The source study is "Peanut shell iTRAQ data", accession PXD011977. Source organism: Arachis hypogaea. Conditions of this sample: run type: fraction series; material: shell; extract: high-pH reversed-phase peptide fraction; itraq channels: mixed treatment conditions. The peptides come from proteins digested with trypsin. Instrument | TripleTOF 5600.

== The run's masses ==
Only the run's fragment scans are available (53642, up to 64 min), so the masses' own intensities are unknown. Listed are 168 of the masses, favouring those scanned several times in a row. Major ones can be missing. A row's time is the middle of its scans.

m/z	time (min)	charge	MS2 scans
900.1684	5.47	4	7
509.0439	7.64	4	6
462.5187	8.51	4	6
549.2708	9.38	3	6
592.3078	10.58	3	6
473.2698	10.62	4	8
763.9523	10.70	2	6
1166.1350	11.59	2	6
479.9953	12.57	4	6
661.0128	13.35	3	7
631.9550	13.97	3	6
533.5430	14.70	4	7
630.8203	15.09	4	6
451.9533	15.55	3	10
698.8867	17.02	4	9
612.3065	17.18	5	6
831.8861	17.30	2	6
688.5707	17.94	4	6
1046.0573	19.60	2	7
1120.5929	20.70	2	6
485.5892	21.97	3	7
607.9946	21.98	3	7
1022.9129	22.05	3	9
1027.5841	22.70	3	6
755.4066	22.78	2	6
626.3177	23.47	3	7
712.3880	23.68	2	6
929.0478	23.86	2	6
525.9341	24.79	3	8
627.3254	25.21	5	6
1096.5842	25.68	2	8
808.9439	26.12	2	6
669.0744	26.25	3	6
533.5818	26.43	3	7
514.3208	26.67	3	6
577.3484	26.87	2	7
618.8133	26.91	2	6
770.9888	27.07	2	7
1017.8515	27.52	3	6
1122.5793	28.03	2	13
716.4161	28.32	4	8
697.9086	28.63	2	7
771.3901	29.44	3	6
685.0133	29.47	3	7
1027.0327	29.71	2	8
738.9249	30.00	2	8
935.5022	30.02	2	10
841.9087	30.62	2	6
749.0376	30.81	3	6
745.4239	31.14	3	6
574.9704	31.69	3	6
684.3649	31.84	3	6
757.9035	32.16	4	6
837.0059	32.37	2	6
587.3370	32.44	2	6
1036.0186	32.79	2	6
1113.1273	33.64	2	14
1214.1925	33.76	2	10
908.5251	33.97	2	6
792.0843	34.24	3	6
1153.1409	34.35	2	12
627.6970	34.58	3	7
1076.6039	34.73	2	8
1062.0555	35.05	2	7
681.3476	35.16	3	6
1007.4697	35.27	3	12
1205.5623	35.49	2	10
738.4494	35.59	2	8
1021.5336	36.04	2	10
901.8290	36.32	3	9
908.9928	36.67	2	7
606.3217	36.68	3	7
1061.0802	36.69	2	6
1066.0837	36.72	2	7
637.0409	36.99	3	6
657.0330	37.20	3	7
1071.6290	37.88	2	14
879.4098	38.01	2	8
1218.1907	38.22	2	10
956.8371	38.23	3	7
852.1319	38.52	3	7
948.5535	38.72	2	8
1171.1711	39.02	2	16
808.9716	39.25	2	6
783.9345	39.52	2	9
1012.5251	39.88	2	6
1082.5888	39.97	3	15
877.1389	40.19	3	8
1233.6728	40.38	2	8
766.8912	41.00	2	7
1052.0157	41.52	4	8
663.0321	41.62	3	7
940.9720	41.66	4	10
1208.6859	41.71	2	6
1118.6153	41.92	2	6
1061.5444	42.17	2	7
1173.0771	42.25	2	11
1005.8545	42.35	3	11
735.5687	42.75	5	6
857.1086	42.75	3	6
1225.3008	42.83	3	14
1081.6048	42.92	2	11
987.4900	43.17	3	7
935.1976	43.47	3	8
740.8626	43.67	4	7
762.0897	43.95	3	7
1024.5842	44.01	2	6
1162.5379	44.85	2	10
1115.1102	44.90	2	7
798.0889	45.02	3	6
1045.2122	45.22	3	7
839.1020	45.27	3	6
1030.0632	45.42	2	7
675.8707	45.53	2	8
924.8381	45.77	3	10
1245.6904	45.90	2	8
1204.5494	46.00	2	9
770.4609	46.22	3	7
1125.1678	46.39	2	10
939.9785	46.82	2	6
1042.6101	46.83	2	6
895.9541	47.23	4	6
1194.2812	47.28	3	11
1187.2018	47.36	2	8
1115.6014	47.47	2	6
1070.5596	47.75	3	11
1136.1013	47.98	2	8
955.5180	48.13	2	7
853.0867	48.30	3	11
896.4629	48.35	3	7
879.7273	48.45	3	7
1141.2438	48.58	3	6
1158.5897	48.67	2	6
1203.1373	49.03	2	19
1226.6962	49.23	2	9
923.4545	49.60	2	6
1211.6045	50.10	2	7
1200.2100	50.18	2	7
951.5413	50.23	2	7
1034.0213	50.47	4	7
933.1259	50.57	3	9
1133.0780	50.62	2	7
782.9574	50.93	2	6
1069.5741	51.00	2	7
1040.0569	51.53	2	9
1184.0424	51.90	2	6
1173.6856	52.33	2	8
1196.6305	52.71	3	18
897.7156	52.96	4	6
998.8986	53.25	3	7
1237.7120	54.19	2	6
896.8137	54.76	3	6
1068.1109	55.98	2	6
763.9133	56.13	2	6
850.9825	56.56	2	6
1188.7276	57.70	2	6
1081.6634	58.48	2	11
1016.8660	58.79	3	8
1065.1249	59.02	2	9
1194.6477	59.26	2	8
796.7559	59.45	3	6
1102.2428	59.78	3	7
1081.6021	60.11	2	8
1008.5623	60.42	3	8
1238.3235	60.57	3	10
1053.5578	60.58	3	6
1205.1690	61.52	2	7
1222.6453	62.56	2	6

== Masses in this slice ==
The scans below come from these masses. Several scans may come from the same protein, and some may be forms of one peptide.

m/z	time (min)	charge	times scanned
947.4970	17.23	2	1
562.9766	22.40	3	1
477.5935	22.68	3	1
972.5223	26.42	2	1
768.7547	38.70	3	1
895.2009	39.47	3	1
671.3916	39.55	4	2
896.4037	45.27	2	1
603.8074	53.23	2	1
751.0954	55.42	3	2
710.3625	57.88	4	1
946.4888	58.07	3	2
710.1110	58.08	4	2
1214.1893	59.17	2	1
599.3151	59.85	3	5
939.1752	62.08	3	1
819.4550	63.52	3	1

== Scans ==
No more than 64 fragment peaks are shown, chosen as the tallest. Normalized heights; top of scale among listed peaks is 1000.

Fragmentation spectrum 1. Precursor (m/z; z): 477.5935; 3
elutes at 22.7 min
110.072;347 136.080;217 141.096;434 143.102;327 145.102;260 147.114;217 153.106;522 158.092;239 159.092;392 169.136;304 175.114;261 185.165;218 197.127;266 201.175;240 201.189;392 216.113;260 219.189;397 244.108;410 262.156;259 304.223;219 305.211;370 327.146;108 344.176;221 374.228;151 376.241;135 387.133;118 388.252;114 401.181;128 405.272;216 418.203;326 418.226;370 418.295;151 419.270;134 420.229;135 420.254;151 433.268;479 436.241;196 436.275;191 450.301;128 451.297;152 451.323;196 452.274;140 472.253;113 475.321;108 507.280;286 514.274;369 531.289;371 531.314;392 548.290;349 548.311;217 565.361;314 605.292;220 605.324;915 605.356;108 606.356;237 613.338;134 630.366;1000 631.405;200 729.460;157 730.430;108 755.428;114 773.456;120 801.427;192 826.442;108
Possible peptides: {"(itraq8)-QDGPVVLGWR": "99%"}
Fragment annotation:
630.366,y(5)
605.324,b(3)
433.268,b(1)
159.092,imm. W
531.314,y(4)
305.211,tag ion
418.226,y(3)
514.274,y(4)-NH3
548.290,b(2)
158.092,y(1)-NH3
344.176,y(2)-NH3
405.272,a(1)
801.427,b(5)
613.338,y(5)-NH3

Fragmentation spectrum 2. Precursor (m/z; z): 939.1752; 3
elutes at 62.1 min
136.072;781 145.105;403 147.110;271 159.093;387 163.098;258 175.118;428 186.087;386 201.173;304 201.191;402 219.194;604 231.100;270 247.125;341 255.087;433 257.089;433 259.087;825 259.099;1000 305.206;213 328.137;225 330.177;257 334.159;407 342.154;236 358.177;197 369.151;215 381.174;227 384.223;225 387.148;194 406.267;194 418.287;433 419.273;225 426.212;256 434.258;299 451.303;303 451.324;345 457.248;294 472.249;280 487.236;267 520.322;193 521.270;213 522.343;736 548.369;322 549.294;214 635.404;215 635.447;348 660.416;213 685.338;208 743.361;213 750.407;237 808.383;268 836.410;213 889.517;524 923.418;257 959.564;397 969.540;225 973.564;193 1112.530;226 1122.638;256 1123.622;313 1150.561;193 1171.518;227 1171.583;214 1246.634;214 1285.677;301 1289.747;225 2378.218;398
Possible peptides: {"(itraq8)-ILEGLEYYPSGSVVDGLAAAFLAR": "90%"}
Fragment annotation:
136.072,imm. Y
889.517,y(9)
418.287,b(1)
175.118,y(1)
959.564,b(6)
1285.677,b(8)
1122.638,b(7)
660.416,b(3)

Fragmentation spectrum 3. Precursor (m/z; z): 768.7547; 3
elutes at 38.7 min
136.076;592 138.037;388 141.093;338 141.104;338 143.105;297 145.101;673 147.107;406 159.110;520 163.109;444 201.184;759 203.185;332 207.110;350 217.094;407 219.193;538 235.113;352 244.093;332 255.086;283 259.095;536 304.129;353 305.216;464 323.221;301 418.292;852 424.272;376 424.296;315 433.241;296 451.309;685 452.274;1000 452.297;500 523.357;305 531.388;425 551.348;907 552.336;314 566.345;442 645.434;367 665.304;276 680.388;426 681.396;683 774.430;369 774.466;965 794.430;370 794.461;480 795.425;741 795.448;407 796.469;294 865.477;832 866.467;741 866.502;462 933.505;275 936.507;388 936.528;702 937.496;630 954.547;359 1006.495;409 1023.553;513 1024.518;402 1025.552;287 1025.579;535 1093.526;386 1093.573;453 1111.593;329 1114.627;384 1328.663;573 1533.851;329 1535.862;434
Possible peptides: {"(itraq8)-IINEPTAAAIAYGFDK(itraq8) selected as M+2": "60%"}
Fragment annotation:
774.466,b(4)
418.292,b(1)
136.076,imm. Y
1025.579,b(7)-H2O
566.345,y(2)
531.388,b(2)
1114.627,b(8)
645.434,b(3)
954.547,b(6)-H2O
933.505,y(5)

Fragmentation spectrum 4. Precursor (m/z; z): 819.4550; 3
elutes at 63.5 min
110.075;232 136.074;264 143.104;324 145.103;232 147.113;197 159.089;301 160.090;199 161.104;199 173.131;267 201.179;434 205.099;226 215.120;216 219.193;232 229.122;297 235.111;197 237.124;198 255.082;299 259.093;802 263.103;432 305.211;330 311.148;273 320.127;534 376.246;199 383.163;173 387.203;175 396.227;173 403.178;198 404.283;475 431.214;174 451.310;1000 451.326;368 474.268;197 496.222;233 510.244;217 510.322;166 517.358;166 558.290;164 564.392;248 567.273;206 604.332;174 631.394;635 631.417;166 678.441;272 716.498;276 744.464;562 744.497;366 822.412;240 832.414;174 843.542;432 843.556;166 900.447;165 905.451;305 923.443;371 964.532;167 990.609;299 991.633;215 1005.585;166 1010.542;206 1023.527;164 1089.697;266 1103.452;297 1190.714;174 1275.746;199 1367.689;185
Possible peptides: {"(itraq8)-VLNLVFVWAEDGMNLK(itraq8)": "99%"}
Fragment annotation:
404.283,b(1)
451.326,y(1)
744.497,b(4)
305.211,tag ion
159.089,imm. W
716.498,a(4)
678.441,y(3)
1089.697,b(7)
564.392,y(2)
1367.689,y(9)
517.358,b(2)
631.417,b(3)
843.556,b(5)

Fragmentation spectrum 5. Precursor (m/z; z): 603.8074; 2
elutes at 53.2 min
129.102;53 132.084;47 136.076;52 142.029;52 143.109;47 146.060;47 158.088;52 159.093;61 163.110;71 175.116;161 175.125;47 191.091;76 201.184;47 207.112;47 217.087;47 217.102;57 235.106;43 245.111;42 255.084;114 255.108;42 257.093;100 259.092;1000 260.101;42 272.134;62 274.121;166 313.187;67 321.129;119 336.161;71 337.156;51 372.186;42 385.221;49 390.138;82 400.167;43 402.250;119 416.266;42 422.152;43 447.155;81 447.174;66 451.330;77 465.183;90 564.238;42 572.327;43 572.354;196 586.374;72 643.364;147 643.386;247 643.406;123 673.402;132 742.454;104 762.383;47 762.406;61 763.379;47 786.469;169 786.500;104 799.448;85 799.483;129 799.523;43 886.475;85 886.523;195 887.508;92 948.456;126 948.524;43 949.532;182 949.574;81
Possible peptides: {"(ac)-MFSGVAGILNR": "99%"}
Fragment annotation:
643.386,y(6)
572.354,y(5)
886.523,y(9)
175.116,y(1)
799.483,y(8)
402.250,y(3)
321.129,b(2)
742.454,y(7)
465.183,b(4)
447.174,b(4)-H2O
272.134,y(2)-NH3
385.221,y(3)-NH3
564.238,b(5)

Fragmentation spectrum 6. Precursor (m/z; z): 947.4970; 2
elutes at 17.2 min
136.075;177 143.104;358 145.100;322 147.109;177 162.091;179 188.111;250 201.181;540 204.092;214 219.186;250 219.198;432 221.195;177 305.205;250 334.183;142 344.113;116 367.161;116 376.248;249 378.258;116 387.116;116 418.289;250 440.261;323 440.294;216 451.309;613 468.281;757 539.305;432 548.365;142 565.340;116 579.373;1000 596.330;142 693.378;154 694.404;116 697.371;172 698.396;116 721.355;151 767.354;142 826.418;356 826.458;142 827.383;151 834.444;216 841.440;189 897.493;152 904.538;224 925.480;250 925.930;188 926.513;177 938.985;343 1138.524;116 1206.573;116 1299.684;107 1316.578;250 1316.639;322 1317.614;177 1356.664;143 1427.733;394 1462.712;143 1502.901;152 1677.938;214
Possible peptides: {"(itraq8)-YAGTEVEFNGAK(itraq8)": "99%"}
Fragment annotation:
579.373,y(3)
468.281,b(1)
451.309,y(1)
539.305,b(2)
826.418,b(5)
938.985,precursor-NH3++
925.480,b(6)
136.075,imm. Y
697.371,b(4)
897.493,a(6)
596.330,b(3)

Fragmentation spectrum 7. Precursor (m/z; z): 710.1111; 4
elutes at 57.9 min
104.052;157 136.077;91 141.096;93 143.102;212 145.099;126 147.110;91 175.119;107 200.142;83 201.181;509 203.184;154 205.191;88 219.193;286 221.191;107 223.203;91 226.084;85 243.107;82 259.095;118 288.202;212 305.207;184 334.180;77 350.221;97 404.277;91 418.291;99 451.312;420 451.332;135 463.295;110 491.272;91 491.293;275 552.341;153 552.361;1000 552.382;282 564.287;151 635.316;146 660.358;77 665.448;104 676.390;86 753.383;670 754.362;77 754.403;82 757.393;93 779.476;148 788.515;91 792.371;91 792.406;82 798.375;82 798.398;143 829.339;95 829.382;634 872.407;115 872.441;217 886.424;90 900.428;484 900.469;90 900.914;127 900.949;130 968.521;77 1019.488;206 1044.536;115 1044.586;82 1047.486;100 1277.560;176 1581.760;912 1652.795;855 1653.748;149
Possible peptides: {"(itraq8)-WFDPLRESMDAFMQNITK(itraq8)": "90%"}
Fragment annotation:
552.361,y(2)
1581.760,b(10)
1652.795,b(11)
753.383,b(3)
900.428,b(12)++
451.312,y(1)
491.293,b(1)
104.052,imm. M
779.476,y(4)
463.295,a(1)
665.448,y(3)

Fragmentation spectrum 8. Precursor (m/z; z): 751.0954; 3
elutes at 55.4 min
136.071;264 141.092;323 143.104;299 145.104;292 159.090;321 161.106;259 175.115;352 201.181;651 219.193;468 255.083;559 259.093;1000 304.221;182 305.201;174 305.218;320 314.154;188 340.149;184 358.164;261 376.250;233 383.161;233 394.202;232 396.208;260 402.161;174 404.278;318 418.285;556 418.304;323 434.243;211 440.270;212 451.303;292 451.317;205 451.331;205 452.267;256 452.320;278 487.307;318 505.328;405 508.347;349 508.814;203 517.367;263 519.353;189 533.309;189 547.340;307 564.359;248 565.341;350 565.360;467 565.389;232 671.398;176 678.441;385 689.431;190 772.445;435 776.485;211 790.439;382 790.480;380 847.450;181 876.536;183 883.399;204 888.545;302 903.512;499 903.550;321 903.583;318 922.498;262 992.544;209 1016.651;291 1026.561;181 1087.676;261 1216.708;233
Possible peptides: {"(itraq8)-LSPSTLLAELN(deam)EIGGK(itraq8)": "80%", "(itraq8)-LSPSTLLAELNEIGGK(itraq8) selected as M+1": "15%"}
Deamidation and a 13C precursor both add about 1 Da.
Fragment annotation for the leading candidate:
565.360,y(3)
772.445,b(5)-H2O
505.328,b(2)
678.441,y(4)
508.347,y(2)
418.304,b(1)
903.550,b(6)
922.498,y(6)
1087.676,b(8)
1216.708,b(9)
451.317,y(1)
671.398,b(4)-H2O

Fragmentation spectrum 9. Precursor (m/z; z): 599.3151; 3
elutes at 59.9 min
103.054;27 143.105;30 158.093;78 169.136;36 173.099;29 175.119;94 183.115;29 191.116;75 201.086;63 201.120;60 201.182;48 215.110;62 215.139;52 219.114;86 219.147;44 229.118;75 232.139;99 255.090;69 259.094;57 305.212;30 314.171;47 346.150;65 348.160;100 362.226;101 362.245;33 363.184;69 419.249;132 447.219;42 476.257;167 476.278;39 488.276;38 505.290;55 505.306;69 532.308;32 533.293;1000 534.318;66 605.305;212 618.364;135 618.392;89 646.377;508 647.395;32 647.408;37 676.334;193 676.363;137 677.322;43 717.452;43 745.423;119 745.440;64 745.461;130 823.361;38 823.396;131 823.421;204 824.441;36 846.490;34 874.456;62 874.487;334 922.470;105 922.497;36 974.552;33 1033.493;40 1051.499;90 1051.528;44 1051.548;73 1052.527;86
Possible peptides: {"(itraq8)-GGNLVEVFAELMGR": "99%"}
Fragment annotation:
533.293,b(3)
646.377,b(4)
874.487,b(6)
605.305,y(5)
823.421,y(7)
676.334,y(6)
476.257,y(4)
419.249,b(2)
745.461,b(5)
922.470,y(8)
362.226,b(1)
232.139,y(2)
175.119,y(1)
219.114,internal FA
158.093,y(1)-NH3
229.118,internal VE
191.116,internal FA-CO
505.306,a(3)
363.184,y(3)
346.150,y(3)-NH3
201.086,internal AE
215.110,y(2)-NH3
314.171,internal AEL
1051.528,y(9)
717.452,a(5)
447.219,internal EVFA
1033.493,y(9)-H2O
846.490,a(6)
305.212,tag ion

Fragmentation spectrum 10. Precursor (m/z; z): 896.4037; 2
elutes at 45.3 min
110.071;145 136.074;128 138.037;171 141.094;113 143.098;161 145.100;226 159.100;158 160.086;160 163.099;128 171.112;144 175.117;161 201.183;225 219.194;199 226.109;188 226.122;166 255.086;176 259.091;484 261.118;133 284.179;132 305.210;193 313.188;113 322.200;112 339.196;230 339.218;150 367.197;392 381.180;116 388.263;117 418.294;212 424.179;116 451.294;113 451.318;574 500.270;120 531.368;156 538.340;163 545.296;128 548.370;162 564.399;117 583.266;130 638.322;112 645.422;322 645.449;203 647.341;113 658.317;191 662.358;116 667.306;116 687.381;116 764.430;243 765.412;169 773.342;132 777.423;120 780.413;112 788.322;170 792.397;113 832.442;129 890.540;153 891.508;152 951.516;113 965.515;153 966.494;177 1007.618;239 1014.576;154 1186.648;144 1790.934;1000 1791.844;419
Possible peptides: none found

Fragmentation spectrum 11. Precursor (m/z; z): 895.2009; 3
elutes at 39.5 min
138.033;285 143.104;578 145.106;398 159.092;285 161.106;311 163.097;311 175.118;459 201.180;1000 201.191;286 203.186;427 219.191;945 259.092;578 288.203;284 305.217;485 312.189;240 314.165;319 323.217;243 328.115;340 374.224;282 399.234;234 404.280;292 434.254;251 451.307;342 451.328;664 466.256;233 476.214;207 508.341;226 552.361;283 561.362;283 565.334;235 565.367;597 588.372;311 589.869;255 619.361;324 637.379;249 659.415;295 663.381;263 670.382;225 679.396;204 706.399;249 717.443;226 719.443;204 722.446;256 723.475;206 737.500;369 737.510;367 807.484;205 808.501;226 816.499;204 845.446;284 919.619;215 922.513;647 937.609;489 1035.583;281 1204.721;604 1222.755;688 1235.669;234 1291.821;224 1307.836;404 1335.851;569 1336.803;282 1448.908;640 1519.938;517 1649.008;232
Possible peptides: {"(itraq8)-K(itraq8)LSPSTLLAELN(deam)EIGGK(itraq8)": "99%"}
Fragment annotation:
1222.755,b(6)
922.513,y(6)
1448.908,b(8)
565.367,y(3)
1335.851,b(7)
1519.938,b(9)
737.510,b(1)
659.415,b(7)-H2O++
552.361,b(5)-H2O++
561.362,b(5)++
1035.583,y(7)
1235.669,y(9)
1649.008,b(10)
508.341,y(2)
919.619,b(3)-H2O
807.484,y(5)
816.499,b(10)-NH3++

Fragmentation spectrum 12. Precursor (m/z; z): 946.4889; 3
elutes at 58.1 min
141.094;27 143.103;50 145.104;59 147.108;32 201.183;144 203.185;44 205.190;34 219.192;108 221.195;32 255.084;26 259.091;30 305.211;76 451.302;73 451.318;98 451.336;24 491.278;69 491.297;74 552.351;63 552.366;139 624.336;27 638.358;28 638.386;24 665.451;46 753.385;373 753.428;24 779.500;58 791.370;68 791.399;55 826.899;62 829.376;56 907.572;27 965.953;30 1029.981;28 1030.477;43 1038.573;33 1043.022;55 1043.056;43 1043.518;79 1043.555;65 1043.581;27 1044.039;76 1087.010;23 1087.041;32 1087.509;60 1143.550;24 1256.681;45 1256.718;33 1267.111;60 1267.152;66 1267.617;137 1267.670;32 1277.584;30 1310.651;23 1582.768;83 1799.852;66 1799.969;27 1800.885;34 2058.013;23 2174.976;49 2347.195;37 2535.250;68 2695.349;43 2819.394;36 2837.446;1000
Same neutral mass as scan 7, at another charge and at about the same time. Shared peaks include that scan's b(1), b(3), y(1), y(2) and y(3).
Possible peptides: {"(itraq8)-WFDPLRESMDAFMQNITK(itraq8)": "99%"}
Fragment annotation:
2837.446,precursor
753.385,b(3)
552.366,y(2)
451.318,y(1)
305.211,tag ion
491.297,b(1)
1799.852,b(12)
1043.555,y(15)++ 13C
826.899,b(11)++
779.500,y(4)
791.399,b(10)++
665.451,y(3)
1256.681,y(8)
1043.056,y(15)++
1030.477,b(14)++ 13C
2347.195,y(17)
1038.573,y(6)
965.953,b(13)++
1029.981,b(14)++
638.358,b(2)
1143.550,b(16)++
1087.010,b(15)++

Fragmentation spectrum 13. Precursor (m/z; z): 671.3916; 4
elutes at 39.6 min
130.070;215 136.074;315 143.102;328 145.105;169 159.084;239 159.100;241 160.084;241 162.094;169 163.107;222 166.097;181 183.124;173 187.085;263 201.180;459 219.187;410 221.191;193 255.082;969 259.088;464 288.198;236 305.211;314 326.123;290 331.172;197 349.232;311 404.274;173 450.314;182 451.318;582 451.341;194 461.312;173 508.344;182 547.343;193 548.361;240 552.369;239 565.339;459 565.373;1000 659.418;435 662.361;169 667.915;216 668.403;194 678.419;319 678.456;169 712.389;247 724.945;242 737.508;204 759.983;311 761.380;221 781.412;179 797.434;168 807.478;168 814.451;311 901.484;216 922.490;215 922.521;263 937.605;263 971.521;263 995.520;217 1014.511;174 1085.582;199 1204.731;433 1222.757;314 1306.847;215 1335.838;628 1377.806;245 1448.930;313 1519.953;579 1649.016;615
Relative to scan 11, the neutral mass is about 1.04 Da lighter. The peaks in common include that scan's b(1), b(6), b(7), b(8), b(9), b(10), y(2) and y(5).
Possible peptides: {"(itraq8)-K(itraq8)LSPSTLLAELNEIGGK(itraq8)": "99%"}
Fragment annotation:
1335.838,b(7)
1649.016,b(10)
451.318,y(1)
1519.953,b(9)
659.418,b(7)-H2O++
1204.731,b(6)-H2O
305.211,tag ion
1222.757,b(6)
1448.930,b(8)
737.508,b(1)
508.344,y(2)
678.456,y(4)
807.478,y(5)

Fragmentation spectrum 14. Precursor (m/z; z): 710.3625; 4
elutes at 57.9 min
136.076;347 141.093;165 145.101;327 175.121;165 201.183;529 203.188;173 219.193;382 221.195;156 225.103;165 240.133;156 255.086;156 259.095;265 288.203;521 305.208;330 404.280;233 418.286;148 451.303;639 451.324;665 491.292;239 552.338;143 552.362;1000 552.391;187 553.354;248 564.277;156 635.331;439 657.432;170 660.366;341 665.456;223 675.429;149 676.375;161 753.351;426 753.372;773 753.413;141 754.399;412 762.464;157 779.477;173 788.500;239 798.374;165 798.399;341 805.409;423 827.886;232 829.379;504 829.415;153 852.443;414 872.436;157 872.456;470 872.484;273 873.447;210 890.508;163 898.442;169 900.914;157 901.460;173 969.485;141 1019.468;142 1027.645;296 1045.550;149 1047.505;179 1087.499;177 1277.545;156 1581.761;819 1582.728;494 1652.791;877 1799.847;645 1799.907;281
Possible peptides: {"(itraq8)-WFDPLRESMDAFMQNITK(itraq8) selected as M+1": "60%", "(itraq8)-WFDPLRESMDAFMQ(deam)NITK(itraq8)": "15%", "(itraq8)-WFDPLRESMDAFMQN(deam)ITK(itraq8)": "5%"}
Fragment annotation for the leading candidate:
552.362,y(2)
1652.791,b(11)
1581.761,b(10)
753.372,b(3)
451.324,y(1)
1799.847,b(12)
305.208,tag ion
491.292,b(1)
665.456,y(3)
779.477,y(4)
890.508,y(5)-NH3
762.464,y(4)-NH3

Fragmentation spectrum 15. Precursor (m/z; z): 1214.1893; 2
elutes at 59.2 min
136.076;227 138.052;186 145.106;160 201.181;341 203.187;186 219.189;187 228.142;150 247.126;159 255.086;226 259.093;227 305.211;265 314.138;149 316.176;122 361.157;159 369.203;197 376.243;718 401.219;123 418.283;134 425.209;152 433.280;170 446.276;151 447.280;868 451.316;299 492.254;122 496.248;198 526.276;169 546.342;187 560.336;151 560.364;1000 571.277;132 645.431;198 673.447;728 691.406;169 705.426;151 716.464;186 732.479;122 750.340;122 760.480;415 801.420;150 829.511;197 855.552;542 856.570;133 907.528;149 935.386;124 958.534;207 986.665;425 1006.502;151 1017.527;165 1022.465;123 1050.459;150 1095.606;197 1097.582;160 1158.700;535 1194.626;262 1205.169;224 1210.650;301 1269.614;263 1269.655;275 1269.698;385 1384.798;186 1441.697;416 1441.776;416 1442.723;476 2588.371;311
Possible peptides: {"(itraq8)-AAILSILGDSSSTTLYEIIR": "90%"}
Fragment annotation:
560.364,b(3)
447.280,b(2)
673.447,b(4)
376.243,b(1)
855.552,b(6)-H2O
1158.700,b(9)
986.665,b(7)
1441.697,y(13)
760.480,b(5)
1269.655,y(11)
305.211,tag ion
136.076,imm. Y
1205.169,precursor-H2O++
1095.606,y(9)
907.528,y(7)
732.479,a(5)

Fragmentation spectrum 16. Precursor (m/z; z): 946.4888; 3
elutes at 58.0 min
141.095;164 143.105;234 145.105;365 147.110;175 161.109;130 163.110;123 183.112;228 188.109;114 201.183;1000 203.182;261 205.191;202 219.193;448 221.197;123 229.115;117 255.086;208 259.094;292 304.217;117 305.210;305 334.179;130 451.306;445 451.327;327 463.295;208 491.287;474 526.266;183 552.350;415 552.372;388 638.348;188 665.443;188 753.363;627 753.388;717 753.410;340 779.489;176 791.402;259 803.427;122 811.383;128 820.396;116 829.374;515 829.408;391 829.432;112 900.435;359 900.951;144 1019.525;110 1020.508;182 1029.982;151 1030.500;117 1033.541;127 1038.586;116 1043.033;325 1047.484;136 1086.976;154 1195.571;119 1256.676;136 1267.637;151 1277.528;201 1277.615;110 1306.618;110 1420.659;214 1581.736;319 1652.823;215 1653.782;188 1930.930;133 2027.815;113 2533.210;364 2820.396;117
The same precursor as scan 12 and at about the same time. Recurring here: scan 12's b(14)++, y(1), y(2), y(3), y(4), y(6), y(8) and y(15)++.
Possible peptides: {"(itraq8)-WFDPLRESMDAFMQNITK(itraq8)": "99%"}
Fragment annotation:
753.388,b(3)
491.287,b(1)
552.372,y(2)
900.435,b(12)++
451.327,y(1)
1043.033,y(15)++
1581.736,b(10)
305.210,tag ion
791.402,b(10)++
1652.823,b(11)
463.295,a(1)
665.443,y(3)
638.348,b(2)
779.489,y(4)
1029.982,b(14)++
1256.676,y(8)
1930.930,b(13)
1038.586,y(6)

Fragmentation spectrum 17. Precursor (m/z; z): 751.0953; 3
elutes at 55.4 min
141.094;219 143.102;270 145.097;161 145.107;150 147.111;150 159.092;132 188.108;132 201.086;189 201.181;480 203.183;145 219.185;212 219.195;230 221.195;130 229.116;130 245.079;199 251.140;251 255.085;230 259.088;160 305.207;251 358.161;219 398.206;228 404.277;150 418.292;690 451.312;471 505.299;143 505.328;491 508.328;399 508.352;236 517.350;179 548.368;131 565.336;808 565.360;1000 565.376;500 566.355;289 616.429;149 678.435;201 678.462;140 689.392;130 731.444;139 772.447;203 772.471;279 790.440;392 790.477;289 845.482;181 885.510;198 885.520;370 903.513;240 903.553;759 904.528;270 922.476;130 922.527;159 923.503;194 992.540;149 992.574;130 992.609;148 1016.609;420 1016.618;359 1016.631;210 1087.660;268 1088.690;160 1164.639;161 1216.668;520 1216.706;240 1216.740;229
Compared with scan 11, the neutral mass is about 432.32 Da lighter. Recurring here: scan 11's y(3) and y(6). Moved by the same mass: that scan's b(7) to 903.553 (b(6) here), b(10) to 1216.706 (b(9) here).
Possible peptides: {"(itraq8)-LSPSTLLAELN(deam)EIGGK(itraq8)": "95%"}
Fragment annotation:
565.360,y(3)
903.553,b(6)
418.292,b(1)
505.328,b(2)
451.312,y(1)
885.520,b(6)-H2O
1087.660,b(8)
1216.706,b(9)
358.161,internal ELN(deam)
1016.631,b(7)
772.447,b(5)-H2O
678.435,y(4)
1164.639,y(8)
922.527,y(6)

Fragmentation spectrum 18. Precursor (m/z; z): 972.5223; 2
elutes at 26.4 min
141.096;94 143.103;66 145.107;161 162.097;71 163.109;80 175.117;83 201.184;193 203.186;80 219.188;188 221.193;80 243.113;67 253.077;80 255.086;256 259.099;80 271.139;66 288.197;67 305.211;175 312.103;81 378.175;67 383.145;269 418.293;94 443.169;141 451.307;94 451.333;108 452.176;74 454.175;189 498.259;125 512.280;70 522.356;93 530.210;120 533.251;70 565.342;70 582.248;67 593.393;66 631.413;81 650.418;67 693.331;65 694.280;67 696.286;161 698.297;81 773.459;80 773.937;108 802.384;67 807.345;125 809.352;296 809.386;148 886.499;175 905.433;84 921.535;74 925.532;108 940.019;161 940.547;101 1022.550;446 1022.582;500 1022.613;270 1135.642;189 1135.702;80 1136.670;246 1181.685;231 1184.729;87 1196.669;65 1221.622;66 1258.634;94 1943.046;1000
Possible peptides: none found

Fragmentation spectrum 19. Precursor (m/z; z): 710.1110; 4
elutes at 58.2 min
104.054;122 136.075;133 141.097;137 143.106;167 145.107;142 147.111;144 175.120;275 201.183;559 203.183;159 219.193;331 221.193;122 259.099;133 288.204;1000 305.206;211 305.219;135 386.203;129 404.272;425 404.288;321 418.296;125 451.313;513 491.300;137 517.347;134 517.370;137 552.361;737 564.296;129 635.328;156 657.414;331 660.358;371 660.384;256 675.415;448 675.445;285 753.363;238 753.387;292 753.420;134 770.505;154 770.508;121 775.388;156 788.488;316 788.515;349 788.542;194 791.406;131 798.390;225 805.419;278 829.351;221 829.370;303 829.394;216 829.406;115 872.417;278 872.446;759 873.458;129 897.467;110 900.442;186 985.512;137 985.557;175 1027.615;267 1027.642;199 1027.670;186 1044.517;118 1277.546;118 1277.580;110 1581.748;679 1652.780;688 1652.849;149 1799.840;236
Same precursor as scan 7 and at about the same time. The peaks in common include scan 7's b(1), b(3), b(10), b(11), b(12)++, y(1) and y(2).
Possible peptides: {"(itraq8)-WFDPLRESMDAFMQNITK(itraq8)": "90%"}
Fragment annotation:
552.361,y(2)
1652.780,b(11)
1581.748,b(10)
451.313,y(1)
753.387,b(3)
1799.840,b(12)
900.442,b(12)++
491.300,b(1)
985.512,y(14)-H2O++
104.054,imm. M

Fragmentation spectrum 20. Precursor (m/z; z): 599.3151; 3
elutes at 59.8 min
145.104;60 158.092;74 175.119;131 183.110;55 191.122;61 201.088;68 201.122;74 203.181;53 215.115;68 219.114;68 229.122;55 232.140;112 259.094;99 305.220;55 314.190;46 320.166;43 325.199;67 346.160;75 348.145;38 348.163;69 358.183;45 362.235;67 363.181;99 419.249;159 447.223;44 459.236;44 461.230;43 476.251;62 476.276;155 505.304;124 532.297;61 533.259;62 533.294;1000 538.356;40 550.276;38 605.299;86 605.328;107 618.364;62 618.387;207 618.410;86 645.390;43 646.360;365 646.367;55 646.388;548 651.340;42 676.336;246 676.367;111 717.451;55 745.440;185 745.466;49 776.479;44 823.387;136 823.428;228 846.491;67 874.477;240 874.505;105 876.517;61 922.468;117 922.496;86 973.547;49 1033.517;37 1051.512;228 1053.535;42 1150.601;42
The same precursor as scan 9 and at about the same time. Recurring here: scan 9's y(1), y(2), y(3), y(5), y(6), y(7), y(8) and y(9).
Possible peptides: {"(itraq8)-GGNLVEVFAELMGR": "99%"}
Fragment annotation:
533.294,b(3)
646.388,b(4)
676.336,y(6)
823.428,y(7)
1051.512,y(9)
618.387,a(4)
745.440,b(5)
419.249,b(2)
175.119,y(1)
505.304,a(3)
922.468,y(8)
232.140,y(2)
874.505,b(6)
363.181,y(3)
605.299,y(5)
346.160,y(3)-NH3
158.092,y(1)-NH3
215.115,y(2)-NH3
362.235,b(1)
846.491,a(6)
717.451,a(5)
973.547,b(7)
447.223,internal EVFA
459.236,y(4)-NH3
1150.601,y(10)
1033.517,y(9)-H2O

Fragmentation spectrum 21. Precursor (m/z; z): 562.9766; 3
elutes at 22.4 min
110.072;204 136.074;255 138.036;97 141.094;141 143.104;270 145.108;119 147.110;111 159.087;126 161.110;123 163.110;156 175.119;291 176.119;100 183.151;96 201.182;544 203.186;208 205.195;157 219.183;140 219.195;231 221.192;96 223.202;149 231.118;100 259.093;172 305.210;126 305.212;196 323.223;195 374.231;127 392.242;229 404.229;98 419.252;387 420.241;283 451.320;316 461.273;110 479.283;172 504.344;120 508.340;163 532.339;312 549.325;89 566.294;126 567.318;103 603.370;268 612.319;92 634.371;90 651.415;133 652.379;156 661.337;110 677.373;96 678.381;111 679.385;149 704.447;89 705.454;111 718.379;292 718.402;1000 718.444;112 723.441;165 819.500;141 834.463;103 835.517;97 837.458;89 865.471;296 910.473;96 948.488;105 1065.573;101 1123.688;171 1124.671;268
Possible peptides: {"(itraq8)-NLADFVAGSGK(itraq8)": "99%"}
Fragment annotation:
718.402,b(4)
419.252,b(1)
451.320,y(1)
532.339,b(2)
865.471,b(5)
603.370,b(3)
305.212,tag ion
723.441,y(5)
508.340,y(2)
504.344,a(2)
634.371,y(4)-H2O

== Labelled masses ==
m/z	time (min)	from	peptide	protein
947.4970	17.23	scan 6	(itraq8)-YAGTEVEFNGAK(itraq8)	20 kDa chaperonin, chloroplastic (A0A445DND4)
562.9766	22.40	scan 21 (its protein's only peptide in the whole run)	(itraq8)-NLADFVAGSGK(itraq8)	Proteasome assembly chaperone 2 (A0A445E3T1) (rests on one peptide)
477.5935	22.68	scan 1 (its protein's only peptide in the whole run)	(itraq8)-QDGPVVLGWR	Uncharacterized protein (A0A445DZ79) (rests on one peptide)
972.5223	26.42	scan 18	unassigned	-
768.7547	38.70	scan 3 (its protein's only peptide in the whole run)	(itraq8)-IINEPTAAAIAYGFDK(itraq8) selected as M+2 (uncertain)	RNase H type-1 domain-containing protein (A0A444WX62), if the peptide is right (rests on one peptide)
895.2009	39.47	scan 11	(itraq8)-K(itraq8)LSPSTLLAELN(deam)EIGGK(itraq8)	argininosuccinate synthase (A0A444ZK96)
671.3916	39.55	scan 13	(itraq8)-K(itraq8)LSPSTLLAELNEIGGK(itraq8)	argininosuccinate synthase (A0A444ZK96)
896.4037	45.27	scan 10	unassigned	-
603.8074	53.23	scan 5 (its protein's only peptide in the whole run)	(ac)-MFSGVAGILNR	Pnlox3 (rests on one peptide)
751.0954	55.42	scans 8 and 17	(itraq8)-LSPSTLLAELN(deam)EIGGK(itraq8)	argininosuccinate synthase (A0A444ZK96)
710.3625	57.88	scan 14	(itraq8)-WFDPLRESMDAFMQNITK(itraq8) selected as M+1 (modification uncertain)	argininosuccinate synthase (A0A444ZK96)
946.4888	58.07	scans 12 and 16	(itraq8)-WFDPLRESMDAFMQNITK(itraq8)	argininosuccinate synthase (A0A444ZK96)
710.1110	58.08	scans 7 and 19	(itraq8)-WFDPLRESMDAFMQNITK(itraq8)	argininosuccinate synthase (A0A444ZK96)
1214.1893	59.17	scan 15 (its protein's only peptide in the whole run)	(itraq8)-AAILSILGDSSSTTLYEIIR	DRBM domain-containing protein (A0A445DQH0) (rests on one peptide)
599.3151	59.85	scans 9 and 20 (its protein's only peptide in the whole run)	(itraq8)-GGNLVEVFAELMGR	Pyruvate dehydrogenase E1 component subunit alpha (A0A444ZV61) (rests on one peptide)
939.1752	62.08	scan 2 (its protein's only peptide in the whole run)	(itraq8)-ILEGLEYYPSGSVVDGLAAAFLAR	Uncharacterized protein (A0A444Z3P4) (rests on one peptide)
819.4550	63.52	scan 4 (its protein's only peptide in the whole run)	(itraq8)-VLNLVFVWAEDGMNLK(itraq8)	Large ribosomal subunit protein bL25 beta domain-containing protein (A0A445EXI7) (rests on one peptide)

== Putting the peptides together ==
- Scans 7, 8, 11, 12, 13, 14, 16, 17 and 19: 3 peptides of argininosuccinate synthase (Ahy_B04g071220, A0A444ZK96). These scans cover residues 321-337 and 403-420 of its 486 residues.